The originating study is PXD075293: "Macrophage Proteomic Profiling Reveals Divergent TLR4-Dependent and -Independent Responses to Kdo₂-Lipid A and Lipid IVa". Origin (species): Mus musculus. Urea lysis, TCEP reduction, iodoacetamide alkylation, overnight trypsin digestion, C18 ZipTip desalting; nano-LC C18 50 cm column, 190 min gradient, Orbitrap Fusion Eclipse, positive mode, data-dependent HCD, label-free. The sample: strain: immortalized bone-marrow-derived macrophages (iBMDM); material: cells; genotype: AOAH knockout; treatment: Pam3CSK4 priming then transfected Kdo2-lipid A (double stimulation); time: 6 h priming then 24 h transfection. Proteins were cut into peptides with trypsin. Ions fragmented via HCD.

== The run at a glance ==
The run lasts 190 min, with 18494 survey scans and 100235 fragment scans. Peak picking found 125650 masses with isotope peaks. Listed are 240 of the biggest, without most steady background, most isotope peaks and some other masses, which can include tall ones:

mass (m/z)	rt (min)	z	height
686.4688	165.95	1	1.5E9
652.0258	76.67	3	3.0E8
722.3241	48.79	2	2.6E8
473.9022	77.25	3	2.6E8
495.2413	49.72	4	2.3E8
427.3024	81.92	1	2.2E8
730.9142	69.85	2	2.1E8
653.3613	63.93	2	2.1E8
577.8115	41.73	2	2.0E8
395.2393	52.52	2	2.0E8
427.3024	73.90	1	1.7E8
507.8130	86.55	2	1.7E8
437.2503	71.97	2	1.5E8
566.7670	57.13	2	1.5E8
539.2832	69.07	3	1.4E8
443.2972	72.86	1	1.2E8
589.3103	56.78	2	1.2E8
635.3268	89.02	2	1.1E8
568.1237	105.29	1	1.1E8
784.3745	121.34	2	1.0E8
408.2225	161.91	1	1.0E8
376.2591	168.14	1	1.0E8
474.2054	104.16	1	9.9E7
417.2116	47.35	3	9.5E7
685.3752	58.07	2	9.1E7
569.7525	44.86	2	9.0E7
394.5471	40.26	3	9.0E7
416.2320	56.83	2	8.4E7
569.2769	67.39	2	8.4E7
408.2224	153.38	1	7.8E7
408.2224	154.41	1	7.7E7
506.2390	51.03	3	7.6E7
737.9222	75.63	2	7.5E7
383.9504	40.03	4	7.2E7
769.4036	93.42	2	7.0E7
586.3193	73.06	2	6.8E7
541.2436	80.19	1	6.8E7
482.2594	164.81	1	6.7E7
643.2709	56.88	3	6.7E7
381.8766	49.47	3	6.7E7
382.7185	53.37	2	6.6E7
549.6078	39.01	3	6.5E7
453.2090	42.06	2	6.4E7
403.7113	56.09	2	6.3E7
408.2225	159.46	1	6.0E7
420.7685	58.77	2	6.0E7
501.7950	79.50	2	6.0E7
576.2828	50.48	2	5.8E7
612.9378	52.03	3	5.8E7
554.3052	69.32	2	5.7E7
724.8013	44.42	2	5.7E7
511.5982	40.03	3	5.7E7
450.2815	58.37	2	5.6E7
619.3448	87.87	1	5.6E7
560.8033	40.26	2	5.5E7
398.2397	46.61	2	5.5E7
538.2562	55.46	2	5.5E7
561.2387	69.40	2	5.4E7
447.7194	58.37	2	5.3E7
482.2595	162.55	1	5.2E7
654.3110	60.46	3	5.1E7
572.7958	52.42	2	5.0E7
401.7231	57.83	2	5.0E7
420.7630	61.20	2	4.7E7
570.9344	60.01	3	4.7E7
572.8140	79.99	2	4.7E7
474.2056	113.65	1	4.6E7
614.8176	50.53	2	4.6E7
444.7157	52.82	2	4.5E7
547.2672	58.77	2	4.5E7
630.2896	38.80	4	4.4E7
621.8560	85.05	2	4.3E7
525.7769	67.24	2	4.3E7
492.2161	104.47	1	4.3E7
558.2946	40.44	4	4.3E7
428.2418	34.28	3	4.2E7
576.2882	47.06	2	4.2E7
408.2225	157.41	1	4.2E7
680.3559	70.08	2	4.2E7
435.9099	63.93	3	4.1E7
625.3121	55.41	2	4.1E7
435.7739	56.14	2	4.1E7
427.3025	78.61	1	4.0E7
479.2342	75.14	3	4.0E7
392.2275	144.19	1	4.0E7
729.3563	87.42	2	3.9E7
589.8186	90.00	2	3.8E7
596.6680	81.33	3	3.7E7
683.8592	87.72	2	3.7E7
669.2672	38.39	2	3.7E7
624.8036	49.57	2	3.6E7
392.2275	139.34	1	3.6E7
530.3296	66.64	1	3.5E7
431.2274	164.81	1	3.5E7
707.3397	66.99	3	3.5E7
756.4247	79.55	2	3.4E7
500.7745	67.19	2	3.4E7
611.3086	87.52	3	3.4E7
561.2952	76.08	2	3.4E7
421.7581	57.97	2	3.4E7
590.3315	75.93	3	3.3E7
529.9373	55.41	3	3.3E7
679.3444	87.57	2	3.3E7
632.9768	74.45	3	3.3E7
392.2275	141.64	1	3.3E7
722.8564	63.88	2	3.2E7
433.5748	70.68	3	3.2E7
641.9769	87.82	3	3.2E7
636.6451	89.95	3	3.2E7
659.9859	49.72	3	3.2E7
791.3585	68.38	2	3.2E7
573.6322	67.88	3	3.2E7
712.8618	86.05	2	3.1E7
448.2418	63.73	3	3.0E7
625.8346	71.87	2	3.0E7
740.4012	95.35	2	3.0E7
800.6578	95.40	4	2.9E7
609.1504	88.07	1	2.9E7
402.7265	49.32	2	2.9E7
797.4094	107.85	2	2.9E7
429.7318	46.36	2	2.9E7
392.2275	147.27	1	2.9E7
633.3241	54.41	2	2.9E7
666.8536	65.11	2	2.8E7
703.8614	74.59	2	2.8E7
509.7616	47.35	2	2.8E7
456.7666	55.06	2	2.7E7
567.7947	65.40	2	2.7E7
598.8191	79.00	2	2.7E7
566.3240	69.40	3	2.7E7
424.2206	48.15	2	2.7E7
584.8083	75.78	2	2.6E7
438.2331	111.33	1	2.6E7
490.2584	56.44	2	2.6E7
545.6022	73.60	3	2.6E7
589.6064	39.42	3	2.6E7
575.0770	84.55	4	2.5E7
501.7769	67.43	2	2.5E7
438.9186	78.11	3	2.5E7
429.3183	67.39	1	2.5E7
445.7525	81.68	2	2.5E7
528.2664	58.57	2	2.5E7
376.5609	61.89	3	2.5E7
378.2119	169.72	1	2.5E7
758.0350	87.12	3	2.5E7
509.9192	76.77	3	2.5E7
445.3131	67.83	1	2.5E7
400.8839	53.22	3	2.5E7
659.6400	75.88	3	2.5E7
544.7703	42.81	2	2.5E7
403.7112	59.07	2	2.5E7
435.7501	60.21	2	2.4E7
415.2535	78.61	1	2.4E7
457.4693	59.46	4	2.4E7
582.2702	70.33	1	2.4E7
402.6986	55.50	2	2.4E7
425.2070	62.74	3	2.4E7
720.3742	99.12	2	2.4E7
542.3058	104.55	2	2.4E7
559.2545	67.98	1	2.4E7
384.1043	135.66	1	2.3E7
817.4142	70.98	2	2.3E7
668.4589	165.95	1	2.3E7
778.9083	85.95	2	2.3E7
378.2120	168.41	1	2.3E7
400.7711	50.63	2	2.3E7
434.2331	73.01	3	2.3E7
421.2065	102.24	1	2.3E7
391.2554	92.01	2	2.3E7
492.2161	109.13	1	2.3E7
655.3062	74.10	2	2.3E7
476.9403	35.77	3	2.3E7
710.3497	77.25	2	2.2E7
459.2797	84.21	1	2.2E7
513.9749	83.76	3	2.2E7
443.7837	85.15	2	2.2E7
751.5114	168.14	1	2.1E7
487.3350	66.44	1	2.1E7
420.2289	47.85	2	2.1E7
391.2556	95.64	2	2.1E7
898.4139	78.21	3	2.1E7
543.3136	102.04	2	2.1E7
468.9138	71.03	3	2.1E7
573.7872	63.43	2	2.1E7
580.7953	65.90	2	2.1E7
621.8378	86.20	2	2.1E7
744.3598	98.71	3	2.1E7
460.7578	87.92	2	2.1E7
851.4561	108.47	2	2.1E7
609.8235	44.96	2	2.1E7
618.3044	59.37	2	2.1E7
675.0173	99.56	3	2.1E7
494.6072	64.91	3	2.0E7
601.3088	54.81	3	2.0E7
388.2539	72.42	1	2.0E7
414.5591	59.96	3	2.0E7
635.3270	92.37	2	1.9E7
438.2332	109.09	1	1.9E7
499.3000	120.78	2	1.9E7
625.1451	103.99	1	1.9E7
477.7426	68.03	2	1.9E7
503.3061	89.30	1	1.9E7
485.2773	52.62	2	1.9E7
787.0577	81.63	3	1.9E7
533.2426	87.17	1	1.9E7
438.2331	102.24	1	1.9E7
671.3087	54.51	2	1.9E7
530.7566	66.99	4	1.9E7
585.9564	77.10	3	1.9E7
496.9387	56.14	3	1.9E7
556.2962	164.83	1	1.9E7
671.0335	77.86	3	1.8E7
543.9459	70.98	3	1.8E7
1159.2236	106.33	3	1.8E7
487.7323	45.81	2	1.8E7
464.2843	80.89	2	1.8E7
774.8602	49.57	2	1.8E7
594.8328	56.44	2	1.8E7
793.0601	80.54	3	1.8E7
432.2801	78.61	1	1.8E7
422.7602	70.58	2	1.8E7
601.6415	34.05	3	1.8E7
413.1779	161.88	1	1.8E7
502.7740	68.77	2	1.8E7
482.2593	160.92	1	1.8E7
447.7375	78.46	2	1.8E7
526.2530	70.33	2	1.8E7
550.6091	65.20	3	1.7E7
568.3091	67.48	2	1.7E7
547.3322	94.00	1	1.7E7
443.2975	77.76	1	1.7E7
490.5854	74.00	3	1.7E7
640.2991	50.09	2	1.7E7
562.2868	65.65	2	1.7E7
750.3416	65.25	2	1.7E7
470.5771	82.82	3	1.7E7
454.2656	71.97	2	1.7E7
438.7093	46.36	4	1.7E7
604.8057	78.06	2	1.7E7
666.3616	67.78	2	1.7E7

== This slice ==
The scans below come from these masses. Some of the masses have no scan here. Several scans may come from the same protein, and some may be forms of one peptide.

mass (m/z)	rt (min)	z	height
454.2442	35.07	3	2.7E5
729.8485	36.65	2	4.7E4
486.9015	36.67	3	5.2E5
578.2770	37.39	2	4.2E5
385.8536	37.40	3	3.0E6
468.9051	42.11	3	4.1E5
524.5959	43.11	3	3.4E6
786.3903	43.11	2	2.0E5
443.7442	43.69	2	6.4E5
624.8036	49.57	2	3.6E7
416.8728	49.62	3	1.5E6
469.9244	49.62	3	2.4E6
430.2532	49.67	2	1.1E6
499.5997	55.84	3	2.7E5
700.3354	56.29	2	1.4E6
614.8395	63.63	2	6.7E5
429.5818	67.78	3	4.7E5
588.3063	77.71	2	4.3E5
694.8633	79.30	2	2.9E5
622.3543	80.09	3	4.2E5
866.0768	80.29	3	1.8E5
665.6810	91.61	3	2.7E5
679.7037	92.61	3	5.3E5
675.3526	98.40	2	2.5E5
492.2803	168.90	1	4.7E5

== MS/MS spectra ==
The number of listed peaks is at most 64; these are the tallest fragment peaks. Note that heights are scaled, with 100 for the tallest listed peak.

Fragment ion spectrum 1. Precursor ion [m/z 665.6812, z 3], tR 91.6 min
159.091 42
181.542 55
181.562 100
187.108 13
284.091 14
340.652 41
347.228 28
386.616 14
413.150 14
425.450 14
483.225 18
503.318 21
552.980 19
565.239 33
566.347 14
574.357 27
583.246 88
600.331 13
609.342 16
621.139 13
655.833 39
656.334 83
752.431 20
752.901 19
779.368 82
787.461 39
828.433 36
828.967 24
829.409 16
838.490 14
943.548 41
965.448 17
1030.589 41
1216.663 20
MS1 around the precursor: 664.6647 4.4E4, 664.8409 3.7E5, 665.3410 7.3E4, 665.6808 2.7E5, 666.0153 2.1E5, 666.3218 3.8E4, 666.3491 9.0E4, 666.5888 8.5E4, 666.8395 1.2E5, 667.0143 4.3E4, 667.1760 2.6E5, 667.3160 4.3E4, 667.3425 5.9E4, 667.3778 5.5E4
Ranking:
* HGDSSVPVWSGVNVAGVSLK (prob. 90%)
Peaks accounted for:
159.091 42 W immonium
181.542 55 unknown
181.562 100 unknown
187.108 13 int(SV)
284.091 14 unknown
340.652 41 b7++
347.228 28 y3+
386.616 14 unknown
413.150 14 unknown
425.450 14 unknown
483.225 18 b9++
503.318 21 y5+
552.980 19 unknown
565.239 33 b6-H2O+
566.347 14 unknown
574.357 27 y6+
583.246 88 b6+
600.331 13 y12-NH3++
609.342 16 unknown
621.139 13 unknown
655.833 39 unknown
656.334 83 unknown
752.431 20 unknown
752.901 19 unknown
779.368 82 b8+
787.461 39 y8+
828.433 36 unknown
828.967 24 unknown
829.409 16 unknown
838.490 14 unknown
943.548 41 y10+
965.448 17 b9+
1030.589 41 y11+
1216.663 20 y12+

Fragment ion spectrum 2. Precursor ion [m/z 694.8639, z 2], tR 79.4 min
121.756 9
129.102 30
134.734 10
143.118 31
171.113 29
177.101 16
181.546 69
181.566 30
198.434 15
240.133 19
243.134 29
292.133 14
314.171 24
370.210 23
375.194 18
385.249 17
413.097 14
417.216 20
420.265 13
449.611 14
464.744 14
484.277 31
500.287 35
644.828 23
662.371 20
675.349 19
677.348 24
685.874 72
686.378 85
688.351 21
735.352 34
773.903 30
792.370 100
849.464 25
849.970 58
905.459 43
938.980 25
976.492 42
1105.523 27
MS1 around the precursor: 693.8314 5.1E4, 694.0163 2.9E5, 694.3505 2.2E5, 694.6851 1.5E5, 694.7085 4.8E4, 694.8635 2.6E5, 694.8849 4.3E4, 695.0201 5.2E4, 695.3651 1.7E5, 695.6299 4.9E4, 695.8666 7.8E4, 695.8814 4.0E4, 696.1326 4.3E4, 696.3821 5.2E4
Ranking:
* AVLEALGSC[+57.0215]LNNK (prob. 99%)
Peaks accounted for:
121.756 9 unknown
129.102 30 y1-H2O+
134.734 10 unknown
143.118 31 a2+
171.113 29 b2+
177.101 16 unknown
181.546 69 unknown
181.566 30 unknown
198.434 15 unknown
240.133 19 unknown
243.134 29 unknown
292.133 14 unknown
314.171 24 int(LEA)
370.210 23 unknown
375.194 18 y3+
385.249 17 unknown
413.097 14 unknown
417.216 20 unknown
420.265 13 unknown
449.611 14 unknown
464.744 14 unknown
484.277 31 b5+
500.287 35 unknown
644.828 23 unknown
662.371 20 unknown
675.349 19 unknown
677.348 24 unknown
685.874 72 unknown
686.378 85 unknown
688.351 21 unknown
735.352 34 y6+
773.903 30 unknown
792.370 100 y7+
849.464 25 unknown
849.970 58 unknown
905.459 43 y8+
938.980 25 unknown
976.492 42 y9+
1105.523 27 y10+

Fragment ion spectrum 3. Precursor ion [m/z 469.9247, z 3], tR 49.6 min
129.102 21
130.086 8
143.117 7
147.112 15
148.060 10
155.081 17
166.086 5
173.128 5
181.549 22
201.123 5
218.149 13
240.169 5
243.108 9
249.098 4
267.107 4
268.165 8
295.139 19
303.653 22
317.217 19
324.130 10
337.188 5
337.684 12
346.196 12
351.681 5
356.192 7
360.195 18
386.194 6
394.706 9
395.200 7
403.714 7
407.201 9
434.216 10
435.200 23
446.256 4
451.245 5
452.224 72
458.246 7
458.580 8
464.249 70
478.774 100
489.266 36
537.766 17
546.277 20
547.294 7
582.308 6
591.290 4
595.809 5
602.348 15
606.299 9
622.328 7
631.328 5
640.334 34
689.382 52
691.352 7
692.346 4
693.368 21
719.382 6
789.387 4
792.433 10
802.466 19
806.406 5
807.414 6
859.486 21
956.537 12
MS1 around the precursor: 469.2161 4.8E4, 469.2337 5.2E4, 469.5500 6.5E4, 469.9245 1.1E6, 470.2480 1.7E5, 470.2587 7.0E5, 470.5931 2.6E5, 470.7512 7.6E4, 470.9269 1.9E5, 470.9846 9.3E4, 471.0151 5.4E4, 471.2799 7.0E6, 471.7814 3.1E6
Ranking:
* KGEHPGLSIGDVAK (prob. 99%)
Peaks accounted for:
129.102 21 y1-H2O+
130.086 8 y1-NH3+
143.117 7 unknown
147.112 15 y1+
148.060 10 unknown
155.081 17 int(PG)
166.086 5 unknown
173.128 5 unknown
181.549 22 unknown
201.123 5 y2-NH3+
218.149 13 y2+
240.169 5 unknown
243.108 9 unknown
249.098 4 int(EH-H2O)
267.107 4 int(EH)
268.165 8 int(PGL)
295.139 19 b6-NH3++
303.653 22 b6++
317.217 19 y3+
324.130 10 int(GEH)
337.188 5 unknown
337.684 12 unknown
346.196 12 unknown
351.681 5 b7-NH3++
356.192 7 unknown
360.195 18 b7++
386.194 6 unknown
394.706 9 b8-H2O++
395.200 7 b8-NH3++
403.714 7 b8++
407.201 9 unknown
434.216 10 b4-H2O+
435.200 23 b4-NH3+
446.256 4 unknown
451.245 5 b9-H2O++
452.224 72 b4+
458.246 7 unknown
458.580 8 unknown
464.249 70 prec-NH3+++
478.774 100 y10++
489.266 36 y5+
537.766 17 b11-NH3++
546.277 20 b11++
547.294 7 unknown
582.308 6 unknown
591.290 4 unknown
595.809 5 b12++
602.348 15 y6+
606.299 9 b6+
622.328 7 b13-H2O++
631.328 5 b13++
640.334 34 y13++
689.382 52 y7+
691.352 7 unknown
692.346 4 unknown
693.368 21 unknown
719.382 6 b7+
789.387 4 b8-NH3+
792.433 10 unknown
802.466 19 y8+
806.406 5 b8+
807.414 6 unknown
859.486 21 y9+
956.537 12 y10+

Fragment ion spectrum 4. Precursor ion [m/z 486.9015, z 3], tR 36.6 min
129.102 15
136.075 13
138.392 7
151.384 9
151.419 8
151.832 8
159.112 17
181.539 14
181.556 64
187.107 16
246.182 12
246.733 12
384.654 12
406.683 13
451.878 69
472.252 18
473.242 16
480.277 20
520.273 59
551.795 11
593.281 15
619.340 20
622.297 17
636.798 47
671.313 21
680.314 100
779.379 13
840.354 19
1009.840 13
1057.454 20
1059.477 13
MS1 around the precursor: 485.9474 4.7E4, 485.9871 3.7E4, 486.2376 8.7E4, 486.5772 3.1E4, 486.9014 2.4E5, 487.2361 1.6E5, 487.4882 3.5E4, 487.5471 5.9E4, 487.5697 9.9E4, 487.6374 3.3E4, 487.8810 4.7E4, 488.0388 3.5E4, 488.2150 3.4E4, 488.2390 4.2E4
Ranking:
* VSSKDYC[+57.0215]VTANSK (prob. 99%)
Peaks accounted for:
129.102 15 y1-H2O+
136.075 13 Y immonium
138.392 7 unknown
151.384 9 unknown
151.419 8 unknown
151.832 8 unknown
159.112 17 a2+
181.539 14 unknown
181.556 64 unknown
187.107 16 b2+
246.182 12 unknown
246.733 12 unknown
384.654 12 unknown
406.683 13 unknown
451.878 69 unknown
472.252 18 unknown
473.242 16 unknown
480.277 20 unknown
520.273 59 y5+
551.795 11 unknown
593.281 15 y10++
619.340 20 y6+
622.297 17 unknown
636.798 47 y11++
671.313 21 y12-H2O++
680.314 100 unknown
779.379 13 unknown
840.354 19 b7+
1009.840 13 unknown
1057.454 20 y9+
1059.477 13 unknown

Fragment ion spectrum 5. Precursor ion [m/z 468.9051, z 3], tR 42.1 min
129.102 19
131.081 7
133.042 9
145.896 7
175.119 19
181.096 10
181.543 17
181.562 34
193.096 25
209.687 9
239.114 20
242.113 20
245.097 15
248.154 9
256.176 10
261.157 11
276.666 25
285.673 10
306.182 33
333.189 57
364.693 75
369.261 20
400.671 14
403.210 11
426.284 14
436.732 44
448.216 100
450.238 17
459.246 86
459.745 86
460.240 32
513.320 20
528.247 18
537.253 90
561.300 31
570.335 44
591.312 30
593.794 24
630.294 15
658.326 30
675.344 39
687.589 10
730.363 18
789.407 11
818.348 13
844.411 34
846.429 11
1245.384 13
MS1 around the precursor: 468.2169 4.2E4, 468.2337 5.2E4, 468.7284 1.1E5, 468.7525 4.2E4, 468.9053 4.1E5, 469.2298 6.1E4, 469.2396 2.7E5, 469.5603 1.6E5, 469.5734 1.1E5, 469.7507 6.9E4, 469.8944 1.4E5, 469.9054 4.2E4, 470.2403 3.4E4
Ranking:
* RVIGSGC[+57.0215]NLDSAR (prob. 99%)
Peaks accounted for:
129.102 19 unknown
131.081 7 unknown
133.042 9 C(cam) immonium
145.896 7 unknown
175.119 19 y1+
181.096 10 unknown
181.543 17 unknown
181.562 34 unknown
193.096 25 unknown
209.687 9 unknown
239.114 20 unknown
242.113 20 unknown
245.097 15 unknown
248.154 9 b5-H2O++
256.176 10 b2+
261.157 11 unknown
276.666 25 b6-H2O++
285.673 10 b6++
306.182 33 unknown
333.189 57 y3+
364.693 75 unknown
369.261 20 b3+
400.671 14 unknown
403.210 11 unknown
426.284 14 b4+
436.732 44 unknown
448.216 100 y4+
450.238 17 unknown
459.246 86 unknown
459.745 86 unknown
460.240 32 unknown
513.320 20 b5+
528.247 18 b10-NH3++
537.253 90 unknown
561.300 31 y5+
570.335 44 b6+
591.312 30 unknown
593.794 24 unknown
630.294 15 unknown
658.326 30 unknown
675.344 39 y6+
687.589 10 unknown
730.363 18 b7+
789.407 11 unknown
818.348 13 y7-NH3+
844.411 34 b8+
846.429 11 unknown
1245.384 13 unknown

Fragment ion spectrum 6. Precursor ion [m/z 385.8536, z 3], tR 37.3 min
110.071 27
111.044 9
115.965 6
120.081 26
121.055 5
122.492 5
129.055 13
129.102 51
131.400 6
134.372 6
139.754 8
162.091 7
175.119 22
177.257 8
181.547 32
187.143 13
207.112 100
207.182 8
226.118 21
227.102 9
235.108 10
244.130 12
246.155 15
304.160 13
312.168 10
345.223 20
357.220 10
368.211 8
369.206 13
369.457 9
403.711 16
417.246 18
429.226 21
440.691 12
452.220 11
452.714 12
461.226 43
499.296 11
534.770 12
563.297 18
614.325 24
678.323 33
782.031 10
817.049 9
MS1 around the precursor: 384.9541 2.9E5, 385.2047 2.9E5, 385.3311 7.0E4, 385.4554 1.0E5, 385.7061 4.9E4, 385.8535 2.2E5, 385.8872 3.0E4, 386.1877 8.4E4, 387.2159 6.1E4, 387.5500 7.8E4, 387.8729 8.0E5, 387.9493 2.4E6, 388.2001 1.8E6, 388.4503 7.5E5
Ranking:
* SFDKDAM[+15.9949]VAR (prob. 99%)
Peaks accounted for:
110.071 27 unknown
111.044 9 unknown
115.965 6 unknown
120.081 26 F immonium
121.055 5 unknown
122.492 5 unknown
129.055 13 unknown
129.102 51 unknown
131.400 6 unknown
134.372 6 unknown
139.754 8 unknown
162.091 7 unknown
175.119 22 y1+
177.257 8 unknown
181.547 32 unknown
187.143 13 unknown
207.112 100 a2+
207.182 8 unknown
226.118 21 unknown
227.102 9 unknown
235.108 10 b2+
244.130 12 int(DK)
246.155 15 y2+
304.160 13 unknown
312.168 10 unknown
345.223 20 y3+
357.220 10 unknown
368.211 8 unknown
369.206 13 unknown
369.457 9 unknown
403.711 16 y7++
417.246 18 unknown
429.226 21 y8-CH4SO++
440.691 12 unknown
452.220 11 y8-H2O++
452.714 12 y8-NH3++
461.226 43 y8++
499.296 11 y5-CH4SO+
534.770 12 unknown
563.297 18 y5+
614.325 24 y6-CH4SO+
678.323 33 y6+
782.031 10 unknown
817.049 9 unknown

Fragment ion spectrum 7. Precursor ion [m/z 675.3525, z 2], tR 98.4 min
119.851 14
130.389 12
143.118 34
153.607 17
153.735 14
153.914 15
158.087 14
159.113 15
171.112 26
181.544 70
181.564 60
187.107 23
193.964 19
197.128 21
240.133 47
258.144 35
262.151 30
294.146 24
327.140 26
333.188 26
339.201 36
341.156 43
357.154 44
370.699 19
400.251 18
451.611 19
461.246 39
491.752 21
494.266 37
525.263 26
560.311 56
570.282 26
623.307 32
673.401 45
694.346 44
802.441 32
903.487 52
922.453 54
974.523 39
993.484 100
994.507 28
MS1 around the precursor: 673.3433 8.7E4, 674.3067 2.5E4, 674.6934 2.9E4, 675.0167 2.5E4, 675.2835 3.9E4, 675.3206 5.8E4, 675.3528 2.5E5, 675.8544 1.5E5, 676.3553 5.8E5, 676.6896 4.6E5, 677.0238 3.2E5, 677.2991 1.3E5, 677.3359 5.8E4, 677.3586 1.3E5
Ranking:
* GLSVADLAESIM[+15.9949]K (prob. 99%)
Peaks accounted for:
119.851 14 unknown
130.389 12 unknown
143.118 34 a2+
153.607 17 unknown
153.735 14 unknown
153.914 15 unknown
158.087 14 unknown
159.113 15 unknown
171.112 26 b2+
181.544 70 unknown
181.564 60 unknown
187.107 23 unknown
193.964 19 unknown
197.128 21 unknown
240.133 47 b3-H2O+
258.144 35 b3+
262.151 30 unknown
294.146 24 y2+
327.140 26 unknown
333.188 26 unknown
339.201 36 b4-H2O+
341.156 43 unknown
357.154 44 unknown
370.699 19 unknown
400.251 18 unknown
451.611 19 unknown
461.246 39 unknown
491.752 21 unknown
494.266 37 y4+
525.263 26 b6-H2O+
560.311 56 unknown
570.282 26 unknown
623.307 32 y5+
673.401 45 unknown
694.346 44 y6+
802.441 32 unknown
903.487 52 unknown
922.453 54 y8+
974.523 39 unknown
993.484 100 y9+
994.507 28 unknown

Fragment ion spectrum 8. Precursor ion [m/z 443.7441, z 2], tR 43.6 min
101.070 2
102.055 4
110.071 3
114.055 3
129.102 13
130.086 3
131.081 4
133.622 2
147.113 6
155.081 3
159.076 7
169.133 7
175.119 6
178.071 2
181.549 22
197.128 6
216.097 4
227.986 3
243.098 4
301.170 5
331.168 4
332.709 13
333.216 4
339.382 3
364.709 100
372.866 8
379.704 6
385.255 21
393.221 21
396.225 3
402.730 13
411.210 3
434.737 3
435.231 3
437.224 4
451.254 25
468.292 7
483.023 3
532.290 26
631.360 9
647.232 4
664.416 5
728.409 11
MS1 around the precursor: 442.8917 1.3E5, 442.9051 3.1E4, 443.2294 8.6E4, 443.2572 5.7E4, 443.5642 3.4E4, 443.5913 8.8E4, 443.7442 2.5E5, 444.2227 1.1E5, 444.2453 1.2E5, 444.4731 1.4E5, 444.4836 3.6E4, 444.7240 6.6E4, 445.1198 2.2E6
Ranking:
* TGPVM[+15.9949]PIR (prob. 99%)
Peaks accounted for:
101.070 2 unknown
102.055 4 unknown
110.071 3 unknown
114.055 3 unknown
129.102 13 unknown
130.086 3 unknown
131.081 4 a2+
133.622 2 unknown
147.113 6 unknown
155.081 3 int(GP)
159.076 7 b2+
169.133 7 int(PV-CO)
175.119 6 y1+
178.071 2 unknown
181.549 22 unknown
197.128 6 int(PV)
216.097 4 unknown
227.986 3 unknown
243.098 4 unknown
301.170 5 unknown
331.168 4 unknown
332.709 13 y6-CH4SO++
333.216 4 unknown
339.382 3 unknown
364.709 100 y6++
372.866 8 unknown
379.704 6 unknown
385.255 21 y3+
393.221 21 y7++
396.225 3 unknown
402.730 13 unknown
411.210 3 unknown
434.737 3 prec-H2O++
435.231 3 prec-NH3++
437.224 4 unknown
451.254 25 unknown
468.292 7 y4-CH4SO+
483.023 3 unknown
532.290 26 y4+
631.360 9 y5+
647.232 4 unknown
664.416 5 y6-CH4SO+
728.409 11 y6+

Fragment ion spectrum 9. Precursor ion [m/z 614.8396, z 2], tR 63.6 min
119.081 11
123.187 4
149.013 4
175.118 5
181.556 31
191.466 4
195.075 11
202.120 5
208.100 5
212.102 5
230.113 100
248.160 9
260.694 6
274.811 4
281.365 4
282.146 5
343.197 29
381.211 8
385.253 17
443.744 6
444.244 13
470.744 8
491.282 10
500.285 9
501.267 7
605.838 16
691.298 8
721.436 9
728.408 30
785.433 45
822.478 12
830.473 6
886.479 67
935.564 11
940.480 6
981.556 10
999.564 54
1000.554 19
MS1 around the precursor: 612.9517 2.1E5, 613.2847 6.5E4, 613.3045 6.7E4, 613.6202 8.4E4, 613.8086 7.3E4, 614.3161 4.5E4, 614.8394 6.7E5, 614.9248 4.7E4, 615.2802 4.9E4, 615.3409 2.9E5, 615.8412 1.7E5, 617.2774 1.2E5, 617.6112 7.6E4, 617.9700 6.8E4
Relative to scan 8, the neutral mass is about 342.19 Da heavier. Recurring here: that scan's y1+, y3+ and y6+. Shifted by that mass: scan 8's b2+ to 501.267 (b5+ here).
Ranking:
* TQLTGPVM[+15.9949]PIR (prob. 90%)
* TQLTGP[+15.9949]VMPIR (prob. 10%)
Peaks accounted for (first sequence):
119.081 11 unknown
123.187 4 unknown
149.013 4 unknown
175.118 5 y1+
181.556 31 unknown
191.466 4 unknown
195.075 11 unknown
202.120 5 a2+
208.100 5 unknown
212.102 5 b2-H2O+
230.113 100 b2+
248.160 9 unknown
260.694 6 unknown
274.811 4 unknown
281.365 4 unknown
282.146 5 unknown
343.197 29 b3+
381.211 8 unknown
385.253 17 y3+
443.744 6 y8++
444.244 13 b4+
470.744 8 unknown
491.282 10 y9-H2O++
500.285 9 y9++
501.267 7 b5+
605.838 16 prec-H2O++
691.298 8 unknown
721.436 9 y7-CH4SO+
728.408 30 y6+
785.433 45 y7+
822.478 12 y8-CH4SO+
830.473 6 unknown
886.479 67 y8+
935.564 11 y9-CH4SO+
940.480 6 unknown
981.556 10 y9-H2O+
999.564 54 y9+
1000.554 19 unknown

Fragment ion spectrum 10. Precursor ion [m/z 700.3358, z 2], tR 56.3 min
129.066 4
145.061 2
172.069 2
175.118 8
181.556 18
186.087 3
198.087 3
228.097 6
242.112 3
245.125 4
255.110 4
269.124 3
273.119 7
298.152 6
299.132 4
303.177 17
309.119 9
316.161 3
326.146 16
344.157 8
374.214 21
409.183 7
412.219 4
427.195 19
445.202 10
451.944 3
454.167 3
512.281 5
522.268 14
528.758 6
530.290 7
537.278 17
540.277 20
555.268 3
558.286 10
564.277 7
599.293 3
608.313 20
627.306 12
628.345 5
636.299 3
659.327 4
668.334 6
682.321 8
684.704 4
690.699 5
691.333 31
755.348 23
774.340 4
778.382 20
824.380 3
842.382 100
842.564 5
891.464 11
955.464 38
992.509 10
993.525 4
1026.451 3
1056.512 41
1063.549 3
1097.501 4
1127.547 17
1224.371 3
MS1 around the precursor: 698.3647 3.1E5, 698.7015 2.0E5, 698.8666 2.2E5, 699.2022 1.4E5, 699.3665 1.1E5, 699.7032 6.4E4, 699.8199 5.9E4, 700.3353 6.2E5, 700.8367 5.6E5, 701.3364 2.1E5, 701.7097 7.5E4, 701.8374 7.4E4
Ranking:
* GAGSATLSM[+15.9949]AYAGAR (prob. 99%)
Peaks accounted for:
129.066 4 b2+
145.061 2 int(GS)
172.069 2 unknown
175.118 8 y1+
181.556 18 unknown
186.087 3 b3+
198.087 3 unknown
228.097 6 unknown
242.112 3 unknown
245.125 4 a4+
255.110 4 b4-H2O+
269.124 3 unknown
273.119 7 b4+
298.152 6 unknown
299.132 4 unknown
303.177 17 y3+
309.119 9 unknown
316.161 3 a5+
326.146 16 b5-H2O+
344.157 8 b5+
374.214 21 y4+
409.183 7 unknown
412.219 4 unknown
427.195 19 b6-H2O+
445.202 10 b6+
451.944 3 unknown
454.167 3 unknown
512.281 5 unknown
522.268 14 unknown
528.758 6 y10++
530.290 7 a7+
537.278 17 y5+
540.277 20 b7-H2O+
555.268 3 y11-H2O++
558.286 10 b7+
564.277 7 y11++
599.293 3 unknown
608.313 20 y6+
627.306 12 b8-H2O+
628.345 5 unknown
636.299 3 y13++
659.327 4 unknown
668.334 6 prec-CH4SO++
682.321 8 unknown
684.704 4 unknown
690.699 5 unknown
691.333 31 prec-H2O++
755.348 23 y7+
774.340 4 b9-H2O+
778.382 20 y8-CH4SO+
824.380 3 unknown
842.382 100 y8+
842.564 5 unknown
891.464 11 y9-CH4SO+
955.464 38 y9+
992.509 10 y10-CH4SO+
993.525 4 unknown
1026.451 3 b11+
1056.512 41 y10+
1063.549 3 y11-CH4SO+
1097.501 4 unknown
1127.547 17 y11+
1224.371 3 unknown

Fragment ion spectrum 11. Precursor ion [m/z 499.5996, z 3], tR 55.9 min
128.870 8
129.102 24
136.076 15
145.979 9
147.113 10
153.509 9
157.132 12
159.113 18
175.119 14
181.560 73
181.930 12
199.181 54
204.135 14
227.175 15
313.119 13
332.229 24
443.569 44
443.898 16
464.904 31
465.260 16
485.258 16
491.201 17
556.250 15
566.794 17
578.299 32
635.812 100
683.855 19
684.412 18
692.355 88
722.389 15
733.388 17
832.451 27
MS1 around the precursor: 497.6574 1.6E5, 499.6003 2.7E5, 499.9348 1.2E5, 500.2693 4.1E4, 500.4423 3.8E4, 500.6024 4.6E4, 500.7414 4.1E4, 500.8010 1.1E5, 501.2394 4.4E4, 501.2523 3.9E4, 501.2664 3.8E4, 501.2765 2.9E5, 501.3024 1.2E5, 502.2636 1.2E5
Ranking:
* ILDWHVANTDK[+57.0215]K (prob. 70%)
Peaks accounted for:
128.870 8 unknown
129.102 24 y1-H2O+
136.076 15 unknown
145.979 9 unknown
147.113 10 y1+
153.509 9 unknown
157.132 12 unknown
159.113 18 unknown
175.119 14 unknown
181.560 73 unknown
181.930 12 unknown
199.181 54 a2+
204.135 14 unknown
227.175 15 b2+
313.119 13 unknown
332.229 24 y2+
443.569 44 unknown
443.898 16 unknown
464.904 31 unknown
465.260 16 unknown
485.258 16 y8++
491.201 17 unknown
556.250 15 unknown
566.794 17 unknown
578.299 32 y9++
635.812 100 y10++
683.855 19 unknown
684.412 18 unknown
692.355 88 y11++
722.389 15 unknown
733.388 17 y6+
832.451 27 y7+

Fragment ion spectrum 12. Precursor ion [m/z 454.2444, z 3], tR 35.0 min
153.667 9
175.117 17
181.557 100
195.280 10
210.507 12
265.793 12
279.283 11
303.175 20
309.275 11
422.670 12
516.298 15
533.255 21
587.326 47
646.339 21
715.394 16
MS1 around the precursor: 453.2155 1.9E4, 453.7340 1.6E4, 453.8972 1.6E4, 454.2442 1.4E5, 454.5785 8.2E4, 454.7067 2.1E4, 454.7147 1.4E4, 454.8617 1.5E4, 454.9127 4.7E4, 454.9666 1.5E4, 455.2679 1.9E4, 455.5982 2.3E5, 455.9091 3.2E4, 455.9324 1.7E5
Ranking:
* KSTESLQANVQR (prob. 99%)
Peaks accounted for:
153.667 9 unknown
175.117 17 y1+
181.557 100 unknown
195.280 10 unknown
210.507 12 unknown
265.793 12 unknown
279.283 11 unknown
303.175 20 y2+
309.275 11 unknown
422.670 12 unknown
516.298 15 y4+
533.255 21 b5+
587.326 47 y5+
646.339 21 b6+
715.394 16 y6+

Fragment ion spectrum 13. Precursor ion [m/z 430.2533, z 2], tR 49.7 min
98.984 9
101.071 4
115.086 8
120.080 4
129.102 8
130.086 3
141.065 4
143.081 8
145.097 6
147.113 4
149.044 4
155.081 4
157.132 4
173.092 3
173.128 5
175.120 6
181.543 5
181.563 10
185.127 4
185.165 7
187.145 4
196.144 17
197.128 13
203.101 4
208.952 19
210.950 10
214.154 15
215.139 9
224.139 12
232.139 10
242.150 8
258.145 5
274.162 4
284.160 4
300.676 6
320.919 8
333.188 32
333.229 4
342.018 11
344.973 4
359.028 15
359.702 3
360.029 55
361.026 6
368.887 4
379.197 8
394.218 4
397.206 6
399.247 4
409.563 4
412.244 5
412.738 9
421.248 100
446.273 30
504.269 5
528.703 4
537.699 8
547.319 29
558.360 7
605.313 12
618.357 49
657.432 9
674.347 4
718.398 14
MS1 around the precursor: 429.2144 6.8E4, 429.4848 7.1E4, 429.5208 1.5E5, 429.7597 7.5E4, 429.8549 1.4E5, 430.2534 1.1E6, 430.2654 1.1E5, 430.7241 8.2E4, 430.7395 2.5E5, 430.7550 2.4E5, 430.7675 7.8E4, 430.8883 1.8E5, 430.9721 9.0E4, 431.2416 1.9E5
Ranking:
* QLATLTGR (prob. 99%)
Peaks accounted for:
98.984 9 unknown
101.071 4 a1+
115.086 8 unknown
120.080 4 unknown
129.102 8 unknown
130.086 3 unknown
141.065 4 unknown
143.081 8 unknown
145.097 6 int(AT-CO)
147.113 4 unknown
149.044 4 unknown
155.081 4 int(AT-H2O)
157.132 4 int(LA-CO)
173.092 3 int(AT)
173.128 5 unknown
175.120 6 y1+
181.543 5 unknown
181.563 10 unknown
185.127 4 int(LA)
185.165 7 unknown
187.145 4 int(TL-CO)
196.144 17 unknown
197.128 13 int(TL-H2O)
203.101 4 unknown
208.952 19 unknown
210.950 10 unknown
214.154 15 a2+
215.139 9 int(TL)
224.139 12 b2-H2O+
232.139 10 y2+
242.150 8 b2+
258.145 5 unknown
274.162 4 y5++
284.160 4 unknown
300.676 6 y6-H2O++
320.919 8 unknown
333.188 32 y3+
333.229 4 unknown
342.018 11 unknown
344.973 4 unknown
359.028 15 unknown
359.702 3 unknown
360.029 55 unknown
361.026 6 unknown
368.887 4 unknown
379.197 8 unknown
394.218 4 unknown
397.206 6 b4-NH3+
399.247 4 unknown
409.563 4 unknown
412.244 5 unknown
412.738 9 unknown
421.248 100 prec-H2O++
446.273 30 y4+
504.269 5 unknown
528.703 4 unknown
537.699 8 unknown
547.319 29 y5+
558.360 7 unknown
605.313 12 unknown
618.357 49 y6+
657.432 9 unknown
674.347 4 unknown
718.398 14 unknown

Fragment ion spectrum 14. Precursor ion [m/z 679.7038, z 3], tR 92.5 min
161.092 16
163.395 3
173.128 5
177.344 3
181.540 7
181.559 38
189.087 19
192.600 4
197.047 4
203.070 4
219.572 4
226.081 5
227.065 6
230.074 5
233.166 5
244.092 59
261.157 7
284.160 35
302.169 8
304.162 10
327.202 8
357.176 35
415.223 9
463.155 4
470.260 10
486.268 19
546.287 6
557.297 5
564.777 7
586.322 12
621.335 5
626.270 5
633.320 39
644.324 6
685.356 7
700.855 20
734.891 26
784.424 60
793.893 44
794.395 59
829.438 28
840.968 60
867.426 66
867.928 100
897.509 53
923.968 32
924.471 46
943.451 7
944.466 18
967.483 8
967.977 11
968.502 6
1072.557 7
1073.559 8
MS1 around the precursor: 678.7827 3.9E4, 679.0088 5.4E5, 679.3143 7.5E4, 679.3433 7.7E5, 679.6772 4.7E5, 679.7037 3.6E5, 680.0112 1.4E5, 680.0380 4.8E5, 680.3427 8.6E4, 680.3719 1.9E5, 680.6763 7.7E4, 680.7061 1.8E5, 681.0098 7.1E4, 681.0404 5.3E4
Ranking:
* DQLIVNLLK[+57.0215]EEQAPQNK (prob. 65%)
Peaks accounted for:
161.092 16 unknown
163.395 3 unknown
173.128 5 unknown
177.344 3 unknown
181.540 7 unknown
181.559 38 unknown
189.087 19 unknown
192.600 4 unknown
197.047 4 unknown
203.070 4 unknown
219.572 4 unknown
226.081 5 b2-H2O+
227.065 6 b2-NH3+
230.074 5 unknown
233.166 5 unknown
244.092 59 b2+
261.157 7 y2+
284.160 35 unknown
302.169 8 unknown
304.162 10 unknown
327.202 8 int(IVN)
357.176 35 b3+
415.223 9 unknown
463.155 4 unknown
470.260 10 b4+
486.268 19 y4+
546.287 6 unknown
557.297 5 y5+
564.777 7 y9++
586.322 12 unknown
621.335 5 y10++
626.270 5 unknown
633.320 39 unknown
644.324 6 unknown
685.356 7 y6+
700.855 20 unknown
734.891 26 y12++
784.424 60 y13++
793.893 44 unknown
794.395 59 unknown
829.438 28 unknown
840.968 60 y14++
867.426 66 unknown
867.928 100 unknown
897.509 53 y15++
923.968 32 unknown
924.471 46 unknown
943.451 7 y8+
944.466 18 unknown
967.483 8 unknown
967.977 11 unknown
968.502 6 unknown
1072.557 7 unknown
1073.559 8 unknown

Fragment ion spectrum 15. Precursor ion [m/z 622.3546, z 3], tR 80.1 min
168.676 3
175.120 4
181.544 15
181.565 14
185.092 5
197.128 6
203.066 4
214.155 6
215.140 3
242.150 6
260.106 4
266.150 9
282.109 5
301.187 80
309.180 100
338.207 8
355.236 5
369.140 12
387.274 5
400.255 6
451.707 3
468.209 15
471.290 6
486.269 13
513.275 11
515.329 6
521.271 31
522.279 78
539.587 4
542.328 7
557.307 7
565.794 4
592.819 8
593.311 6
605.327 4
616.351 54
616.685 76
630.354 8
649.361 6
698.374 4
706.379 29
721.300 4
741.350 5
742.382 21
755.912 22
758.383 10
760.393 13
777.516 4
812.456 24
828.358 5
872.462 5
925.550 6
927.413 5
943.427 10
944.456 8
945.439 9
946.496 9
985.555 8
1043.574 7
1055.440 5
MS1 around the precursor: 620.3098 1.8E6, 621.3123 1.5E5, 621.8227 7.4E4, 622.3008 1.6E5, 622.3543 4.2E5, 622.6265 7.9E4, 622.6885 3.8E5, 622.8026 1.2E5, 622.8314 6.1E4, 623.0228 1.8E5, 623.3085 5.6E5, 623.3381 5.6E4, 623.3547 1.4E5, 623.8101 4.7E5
Ranking:
* QLIVNLLKEEQAPQNK (prob. 90%)
Peaks accounted for:
168.676 3 unknown
175.120 4 unknown
181.544 15 unknown
181.565 14 unknown
185.092 5 unknown
197.128 6 unknown
203.066 4 unknown
214.155 6 a2+
215.140 3 unknown
242.150 6 b2+
260.106 4 unknown
266.150 9 unknown
282.109 5 unknown
301.187 80 unknown
309.180 100 unknown
338.207 8 b3-NH3+
355.236 5 b3+
369.140 12 unknown
387.274 5 unknown
400.255 6 unknown
451.707 3 unknown
468.209 15 unknown
471.290 6 unknown
486.269 13 y4+
513.275 11 unknown
515.329 6 unknown
521.271 31 unknown
522.279 78 unknown
539.587 4 unknown
542.328 7 unknown
557.307 7 y5+
565.794 4 unknown
592.819 8 y10++
593.311 6 unknown
605.327 4 unknown
616.351 54 prec-H2O+++
616.685 76 prec-NH3+++
630.354 8 unknown
649.361 6 y11++
698.374 4 unknown
706.379 29 y12++
721.300 4 unknown
741.350 5 unknown
742.382 21 unknown
755.912 22 y13++
758.383 10 unknown
760.393 13 unknown
777.516 4 unknown
812.456 24 y14++
828.358 5 unknown
872.462 5 unknown
925.550 6 unknown
927.413 5 unknown
943.427 10 unknown
944.456 8 unknown
945.439 9 unknown
946.496 9 unknown
985.555 8 unknown
1043.574 7 unknown
1055.440 5 unknown

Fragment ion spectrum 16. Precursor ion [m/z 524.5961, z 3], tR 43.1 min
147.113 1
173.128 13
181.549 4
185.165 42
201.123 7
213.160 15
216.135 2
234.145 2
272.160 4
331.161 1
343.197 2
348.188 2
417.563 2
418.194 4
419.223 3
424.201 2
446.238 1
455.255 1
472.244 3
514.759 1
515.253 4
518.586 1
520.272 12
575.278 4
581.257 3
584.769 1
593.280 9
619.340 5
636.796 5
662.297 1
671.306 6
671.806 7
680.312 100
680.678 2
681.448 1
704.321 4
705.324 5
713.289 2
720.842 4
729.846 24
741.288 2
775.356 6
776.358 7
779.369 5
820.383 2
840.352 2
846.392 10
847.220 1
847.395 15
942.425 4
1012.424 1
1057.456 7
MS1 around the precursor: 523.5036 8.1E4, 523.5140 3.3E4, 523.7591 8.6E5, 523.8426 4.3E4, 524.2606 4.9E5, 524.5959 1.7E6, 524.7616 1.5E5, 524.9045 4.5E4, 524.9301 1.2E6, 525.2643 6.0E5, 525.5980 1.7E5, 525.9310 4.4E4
Relative to scan 4, this peptide measures about 113.08 Da heavier. Recurring here: that scan's y5+, y6+, y9+, y10++ and y11++.
Ranking:
* IVSSKDYC[+57.0215]VTANSK (prob. 99%)
Peaks accounted for:
147.113 1 y1+
173.128 13 int(VT-CO)
181.549 4 unknown
185.165 42 a2+
201.123 7 int(VT)
213.160 15 b2+
216.135 2 y2-H2O+
234.145 2 y2+
272.160 4 int(VTA)
331.161 1 y3-NH3+
343.197 2 unknown
348.188 2 y3+
417.563 2 unknown
418.194 4 int(SSKD)
419.223 3 y4+
424.201 2 unknown
446.238 1 unknown
455.255 1 unknown
472.244 3 unknown
514.759 1 unknown
515.253 4 unknown
518.586 1 prec-H2O+++
520.272 12 y5+
575.278 4 unknown
581.257 3 unknown
584.769 1 y10-NH3++
593.280 9 y10++
619.340 5 y6+
636.796 5 y11++
662.297 1 unknown
671.306 6 y12-H2O++
671.806 7 y12-H2O++ 13C
680.312 100 y12++
680.678 2 unknown
681.448 1 unknown
704.321 4 unknown
705.324 5 unknown
713.289 2 unknown
720.842 4 y13-H2O++
729.846 24 y13++
741.288 2 unknown
775.356 6 unknown
776.358 7 unknown
779.369 5 y7+
820.383 2 unknown
840.352 2 unknown
846.392 10 unknown
847.220 1 unknown
847.395 15 unknown
942.425 4 y8+
1012.424 1 unknown
1057.456 7 y9+

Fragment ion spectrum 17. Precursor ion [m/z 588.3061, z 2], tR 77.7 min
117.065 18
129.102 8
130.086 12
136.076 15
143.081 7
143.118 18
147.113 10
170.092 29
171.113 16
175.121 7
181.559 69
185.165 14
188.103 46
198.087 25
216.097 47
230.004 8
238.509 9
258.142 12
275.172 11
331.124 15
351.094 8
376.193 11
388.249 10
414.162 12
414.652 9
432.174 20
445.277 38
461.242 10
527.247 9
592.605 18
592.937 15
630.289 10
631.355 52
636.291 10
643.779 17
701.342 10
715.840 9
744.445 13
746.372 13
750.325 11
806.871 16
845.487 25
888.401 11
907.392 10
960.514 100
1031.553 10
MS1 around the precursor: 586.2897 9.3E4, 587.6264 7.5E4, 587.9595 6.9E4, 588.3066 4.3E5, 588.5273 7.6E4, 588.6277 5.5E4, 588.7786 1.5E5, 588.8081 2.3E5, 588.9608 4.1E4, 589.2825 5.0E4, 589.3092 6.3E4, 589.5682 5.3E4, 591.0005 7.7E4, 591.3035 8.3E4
Ranking:
* [+57.0215]-SADTLWGIQK (prob. 85%)
Peaks accounted for:
117.065 18 a1+
129.102 8 y1-H2O+
130.086 12 y1-NH3+
136.076 15 unknown
143.081 7 unknown
143.118 18 int(GI-CO)
147.113 10 y1+
170.092 29 unknown
171.113 16 int(GI)
175.121 7 unknown
181.559 69 unknown
185.165 14 unknown
188.103 46 a2+
198.087 25 b2-H2O+
216.097 47 b2+
230.004 8 unknown
238.509 9 unknown
258.142 12 y2-NH3+
275.172 11 y2+
331.124 15 b3+
351.094 8 unknown
376.193 11 unknown
388.249 10 unknown
414.162 12 b4-H2O+
414.652 9 unknown
432.174 20 b4+
445.277 38 y4+
461.242 10 unknown
527.247 9 b5-H2O+
592.605 18 unknown
592.937 15 unknown
630.289 10 unknown
631.355 52 y5+
636.291 10 unknown
643.779 17 unknown
701.342 10 unknown
715.840 9 unknown
744.445 13 y6+
746.372 13 unknown
750.325 11 unknown
806.871 16 unknown
845.487 25 y7+
888.401 11 unknown
907.392 10 unknown
960.514 100 y8+
1031.553 10 y9+

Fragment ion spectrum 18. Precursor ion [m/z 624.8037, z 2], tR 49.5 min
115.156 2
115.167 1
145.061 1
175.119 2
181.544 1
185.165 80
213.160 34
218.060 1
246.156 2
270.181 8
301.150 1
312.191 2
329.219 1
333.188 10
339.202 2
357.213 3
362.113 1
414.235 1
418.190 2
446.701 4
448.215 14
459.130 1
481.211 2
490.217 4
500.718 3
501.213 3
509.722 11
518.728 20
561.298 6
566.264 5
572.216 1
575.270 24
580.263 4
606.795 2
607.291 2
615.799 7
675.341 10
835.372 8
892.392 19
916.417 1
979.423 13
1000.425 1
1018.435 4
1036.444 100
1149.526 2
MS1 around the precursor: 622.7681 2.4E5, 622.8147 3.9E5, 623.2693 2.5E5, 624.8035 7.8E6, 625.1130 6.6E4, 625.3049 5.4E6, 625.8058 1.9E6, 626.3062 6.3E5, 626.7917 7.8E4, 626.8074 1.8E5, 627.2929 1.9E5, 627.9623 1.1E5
Relative to scan 5, the neutral mass is about 156.10 Da lighter. The peaks in common include that scan's y1+, y3+, y4+, y5+ and y6+. Moved by the same mass: scan 5's b3+ to 213.160 (b2+ here), b4+ to 270.181 (b3+ here), b5+ to 357.213 (b4+ here), b6+ to 414.235 (b5+ here).
Ranking:
* VIGSGC[+57.0215]NLDSAR (prob. 99%)
Peaks accounted for:
115.156 2 unknown
115.167 1 unknown
145.061 1 int(GS)
175.119 2 y1+
181.544 1 unknown
185.165 80 a2+
213.160 34 b2+
218.060 1 int(GC[+57.0215])
246.156 2 y2+
270.181 8 b3+
301.150 1 unknown
312.191 2 unknown
329.219 1 a4+
333.188 10 y3+
339.202 2 b4-H2O+
357.213 3 b4+
362.113 1 int(GSGC[+57.0215])
414.235 1 b5+
418.190 2 y7++
446.701 4 y8++
448.215 14 y4+
459.130 1 unknown
481.211 2 y9-H2O++
490.217 4 y9++
500.718 3 unknown
501.213 3 unknown
509.722 11 y10-H2O++
518.728 20 y10++
561.298 6 y5+
566.264 5 y11-H2O++
572.216 1 unknown
575.270 24 y11++
580.263 4 unknown
606.795 2 unknown
607.291 2 unknown
615.799 7 prec-H2O++
675.341 10 y6+
835.372 8 y7+
892.392 19 y8+
916.417 1 b9+
979.423 13 y9+
1000.425 1 unknown
1018.435 4 y10-H2O+
1036.444 100 y10+
1149.526 2 y11+

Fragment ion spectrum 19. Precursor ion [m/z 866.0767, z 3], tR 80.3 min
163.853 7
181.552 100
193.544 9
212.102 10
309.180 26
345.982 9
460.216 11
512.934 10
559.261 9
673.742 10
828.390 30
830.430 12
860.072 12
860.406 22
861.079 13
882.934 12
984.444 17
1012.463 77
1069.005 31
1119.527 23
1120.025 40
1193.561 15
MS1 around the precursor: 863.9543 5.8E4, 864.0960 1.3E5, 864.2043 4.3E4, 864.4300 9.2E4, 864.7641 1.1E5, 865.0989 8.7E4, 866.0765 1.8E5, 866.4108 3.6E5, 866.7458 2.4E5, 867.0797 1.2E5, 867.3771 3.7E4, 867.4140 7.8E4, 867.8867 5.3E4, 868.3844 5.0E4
Ranking:
* NPFTLGDSSNPDQSEKLQEFSQK (prob. 60%)
Peaks accounted for:
163.853 7 unknown
181.552 100 unknown
193.544 9 unknown
212.102 10 b2+
309.180 26 unknown
345.982 9 unknown
460.216 11 b4+
512.934 10 unknown
559.261 9 unknown
673.742 10 unknown
828.390 30 unknown
830.430 12 unknown
860.072 12 prec-H2O+++
860.406 22 prec-NH3+++
861.079 13 unknown
882.934 12 y15++
984.444 17 unknown
1012.463 77 y18++
1069.005 31 y19++
1119.527 23 y20++
1120.025 40 y20++ 13C
1193.561 15 unknown

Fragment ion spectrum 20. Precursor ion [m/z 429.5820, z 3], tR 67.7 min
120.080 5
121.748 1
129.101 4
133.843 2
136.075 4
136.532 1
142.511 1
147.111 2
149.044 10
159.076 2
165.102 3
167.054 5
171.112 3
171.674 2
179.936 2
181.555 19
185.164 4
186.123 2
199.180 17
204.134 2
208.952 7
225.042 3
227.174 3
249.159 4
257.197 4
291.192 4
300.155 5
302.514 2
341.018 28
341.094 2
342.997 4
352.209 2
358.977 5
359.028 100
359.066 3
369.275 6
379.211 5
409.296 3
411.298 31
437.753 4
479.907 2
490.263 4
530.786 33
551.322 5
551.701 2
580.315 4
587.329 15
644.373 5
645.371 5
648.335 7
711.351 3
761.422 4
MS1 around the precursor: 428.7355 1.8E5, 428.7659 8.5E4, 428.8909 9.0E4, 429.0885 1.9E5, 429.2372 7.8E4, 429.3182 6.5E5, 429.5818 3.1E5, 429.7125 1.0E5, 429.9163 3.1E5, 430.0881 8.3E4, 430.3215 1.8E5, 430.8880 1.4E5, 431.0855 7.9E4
Ranking:
* LLGELLK[+57.0215]DNSK (prob. 45%)
* LLGELLKD[+57.0215]NSK (prob. 20%)
* LLGELLKDNSK[+57.0215] (prob. 10%)
Peaks accounted for (first sequence):
120.080 5 unknown
121.748 1 unknown
129.101 4 y1-H2O+
133.843 2 unknown
136.075 4 unknown
136.532 1 unknown
142.511 1 unknown
147.111 2 y1+
149.044 10 unknown
159.076 2 unknown
165.102 3 unknown
167.054 5 unknown
171.112 3 unknown
171.674 2 unknown
179.936 2 unknown
181.555 19 unknown
185.164 4 unknown
186.123 2 unknown
199.180 17 a2+
204.134 2 unknown
208.952 7 unknown
225.042 3 unknown
227.174 3 b2+
249.159 4 unknown
257.197 4 unknown
291.192 4 unknown
300.155 5 int(LGE)
302.514 2 unknown
341.018 28 unknown
341.094 2 unknown
342.997 4 unknown
352.209 2 unknown
358.977 5 unknown
359.028 100 unknown
359.066 3 unknown
369.275 6 unknown
379.211 5 unknown
409.296 3 unknown
411.298 31 unknown
437.753 4 y7++
479.907 2 unknown
490.263 4 unknown
530.786 33 y9++
551.322 5 unknown
551.701 2 unknown
580.315 4 unknown
587.329 15 y10++
644.373 5 unknown
645.371 5 unknown
648.335 7 y5+
711.351 3 unknown
761.422 4 y6+

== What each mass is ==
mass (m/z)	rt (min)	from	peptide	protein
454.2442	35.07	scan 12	KSTESLQANVQR	Rpl13
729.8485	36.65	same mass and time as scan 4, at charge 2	VSSKDYC[+57.0215]VTANSK	Ldha
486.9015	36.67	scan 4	VSSKDYC[+57.0215]VTANSK	Ldha
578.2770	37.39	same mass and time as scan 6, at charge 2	SFDKDAM[+15.9949]VAR	Taldo1
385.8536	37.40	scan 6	SFDKDAM[+15.9949]VAR	Taldo1
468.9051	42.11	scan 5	RVIGSGC[+57.0215]NLDSAR	Ldha (or a close relative)
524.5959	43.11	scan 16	IVSSKDYC[+57.0215]VTANSK	Ldha
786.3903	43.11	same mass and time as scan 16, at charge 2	IVSSKDYC[+57.0215]VTANSK	Ldha
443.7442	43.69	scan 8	TGPVM[+15.9949]PIR	Rpl13
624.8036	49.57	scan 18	VIGSGC[+57.0215]NLDSAR	Ldha (or a close relative)
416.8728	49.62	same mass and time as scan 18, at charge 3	VIGSGC[+57.0215]NLDSAR	Ldha (or a close relative)
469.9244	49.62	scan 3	KGEHPGLSIGDVAK	Hmgb1
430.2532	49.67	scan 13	QLATLTGR	Mdh2
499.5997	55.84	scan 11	ILDWHVANTDK[+57.0215]K (uncertain)	Taldo1, if the peptide is right
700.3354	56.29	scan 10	GAGSATLSM[+15.9949]AYAGAR	Mdh2
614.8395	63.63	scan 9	TQLTGPVM[+15.9949]PIR (site uncertain)	Rpl13
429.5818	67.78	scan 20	LLGELLK[+57.0215]DNSK (only a guess)	Taldo1, if the peptide is right
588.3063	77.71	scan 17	[+57.0215]-SADTLWGIQK	Ldha
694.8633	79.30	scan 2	AVLEALGSC[+57.0215]LNNK	Shmt1
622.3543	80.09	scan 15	QLIVNLLKEEQAPQNK	Ldha
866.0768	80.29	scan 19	NPFTLGDSSNPDQSEKLQEFSQK (uncertain)	Zpr1, if the peptide is right
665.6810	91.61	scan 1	HGDSSVPVWSGVNVAGVSLK	Ldha
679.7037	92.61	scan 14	DQLIVNLLK[+57.0215]EEQAPQNK (uncertain)	Ldha, if the peptide is right
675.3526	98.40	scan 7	GLSVADLAESIM[+15.9949]K	Ldha
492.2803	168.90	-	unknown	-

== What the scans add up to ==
- Scans 1, 4, 5, 7, 15, 16, 17 and 18: 8 peptides of L-lactate dehydrogenase A chain (Ldha, P06151). These scans cover residues 7-22, 77-90, 157-169, 193-212, 253-265 and 319-328 of its 332 residues. 2 of the peptides could also come from a close relative. Scan 14 may belong here too.
- Scans 8, 9 and 12: 3 peptides of Large ribosomal subunit protein eL13 (Rpl13, P47963). These scans cover residues 105-116 and 148-158 of its 211 residues.
- Scans 10 and 13: 2 peptides of Malate dehydrogenase, mitochondrial (Mdh2, P08249). These scans cover residues 222-229 and 243-257 of its 338 residues.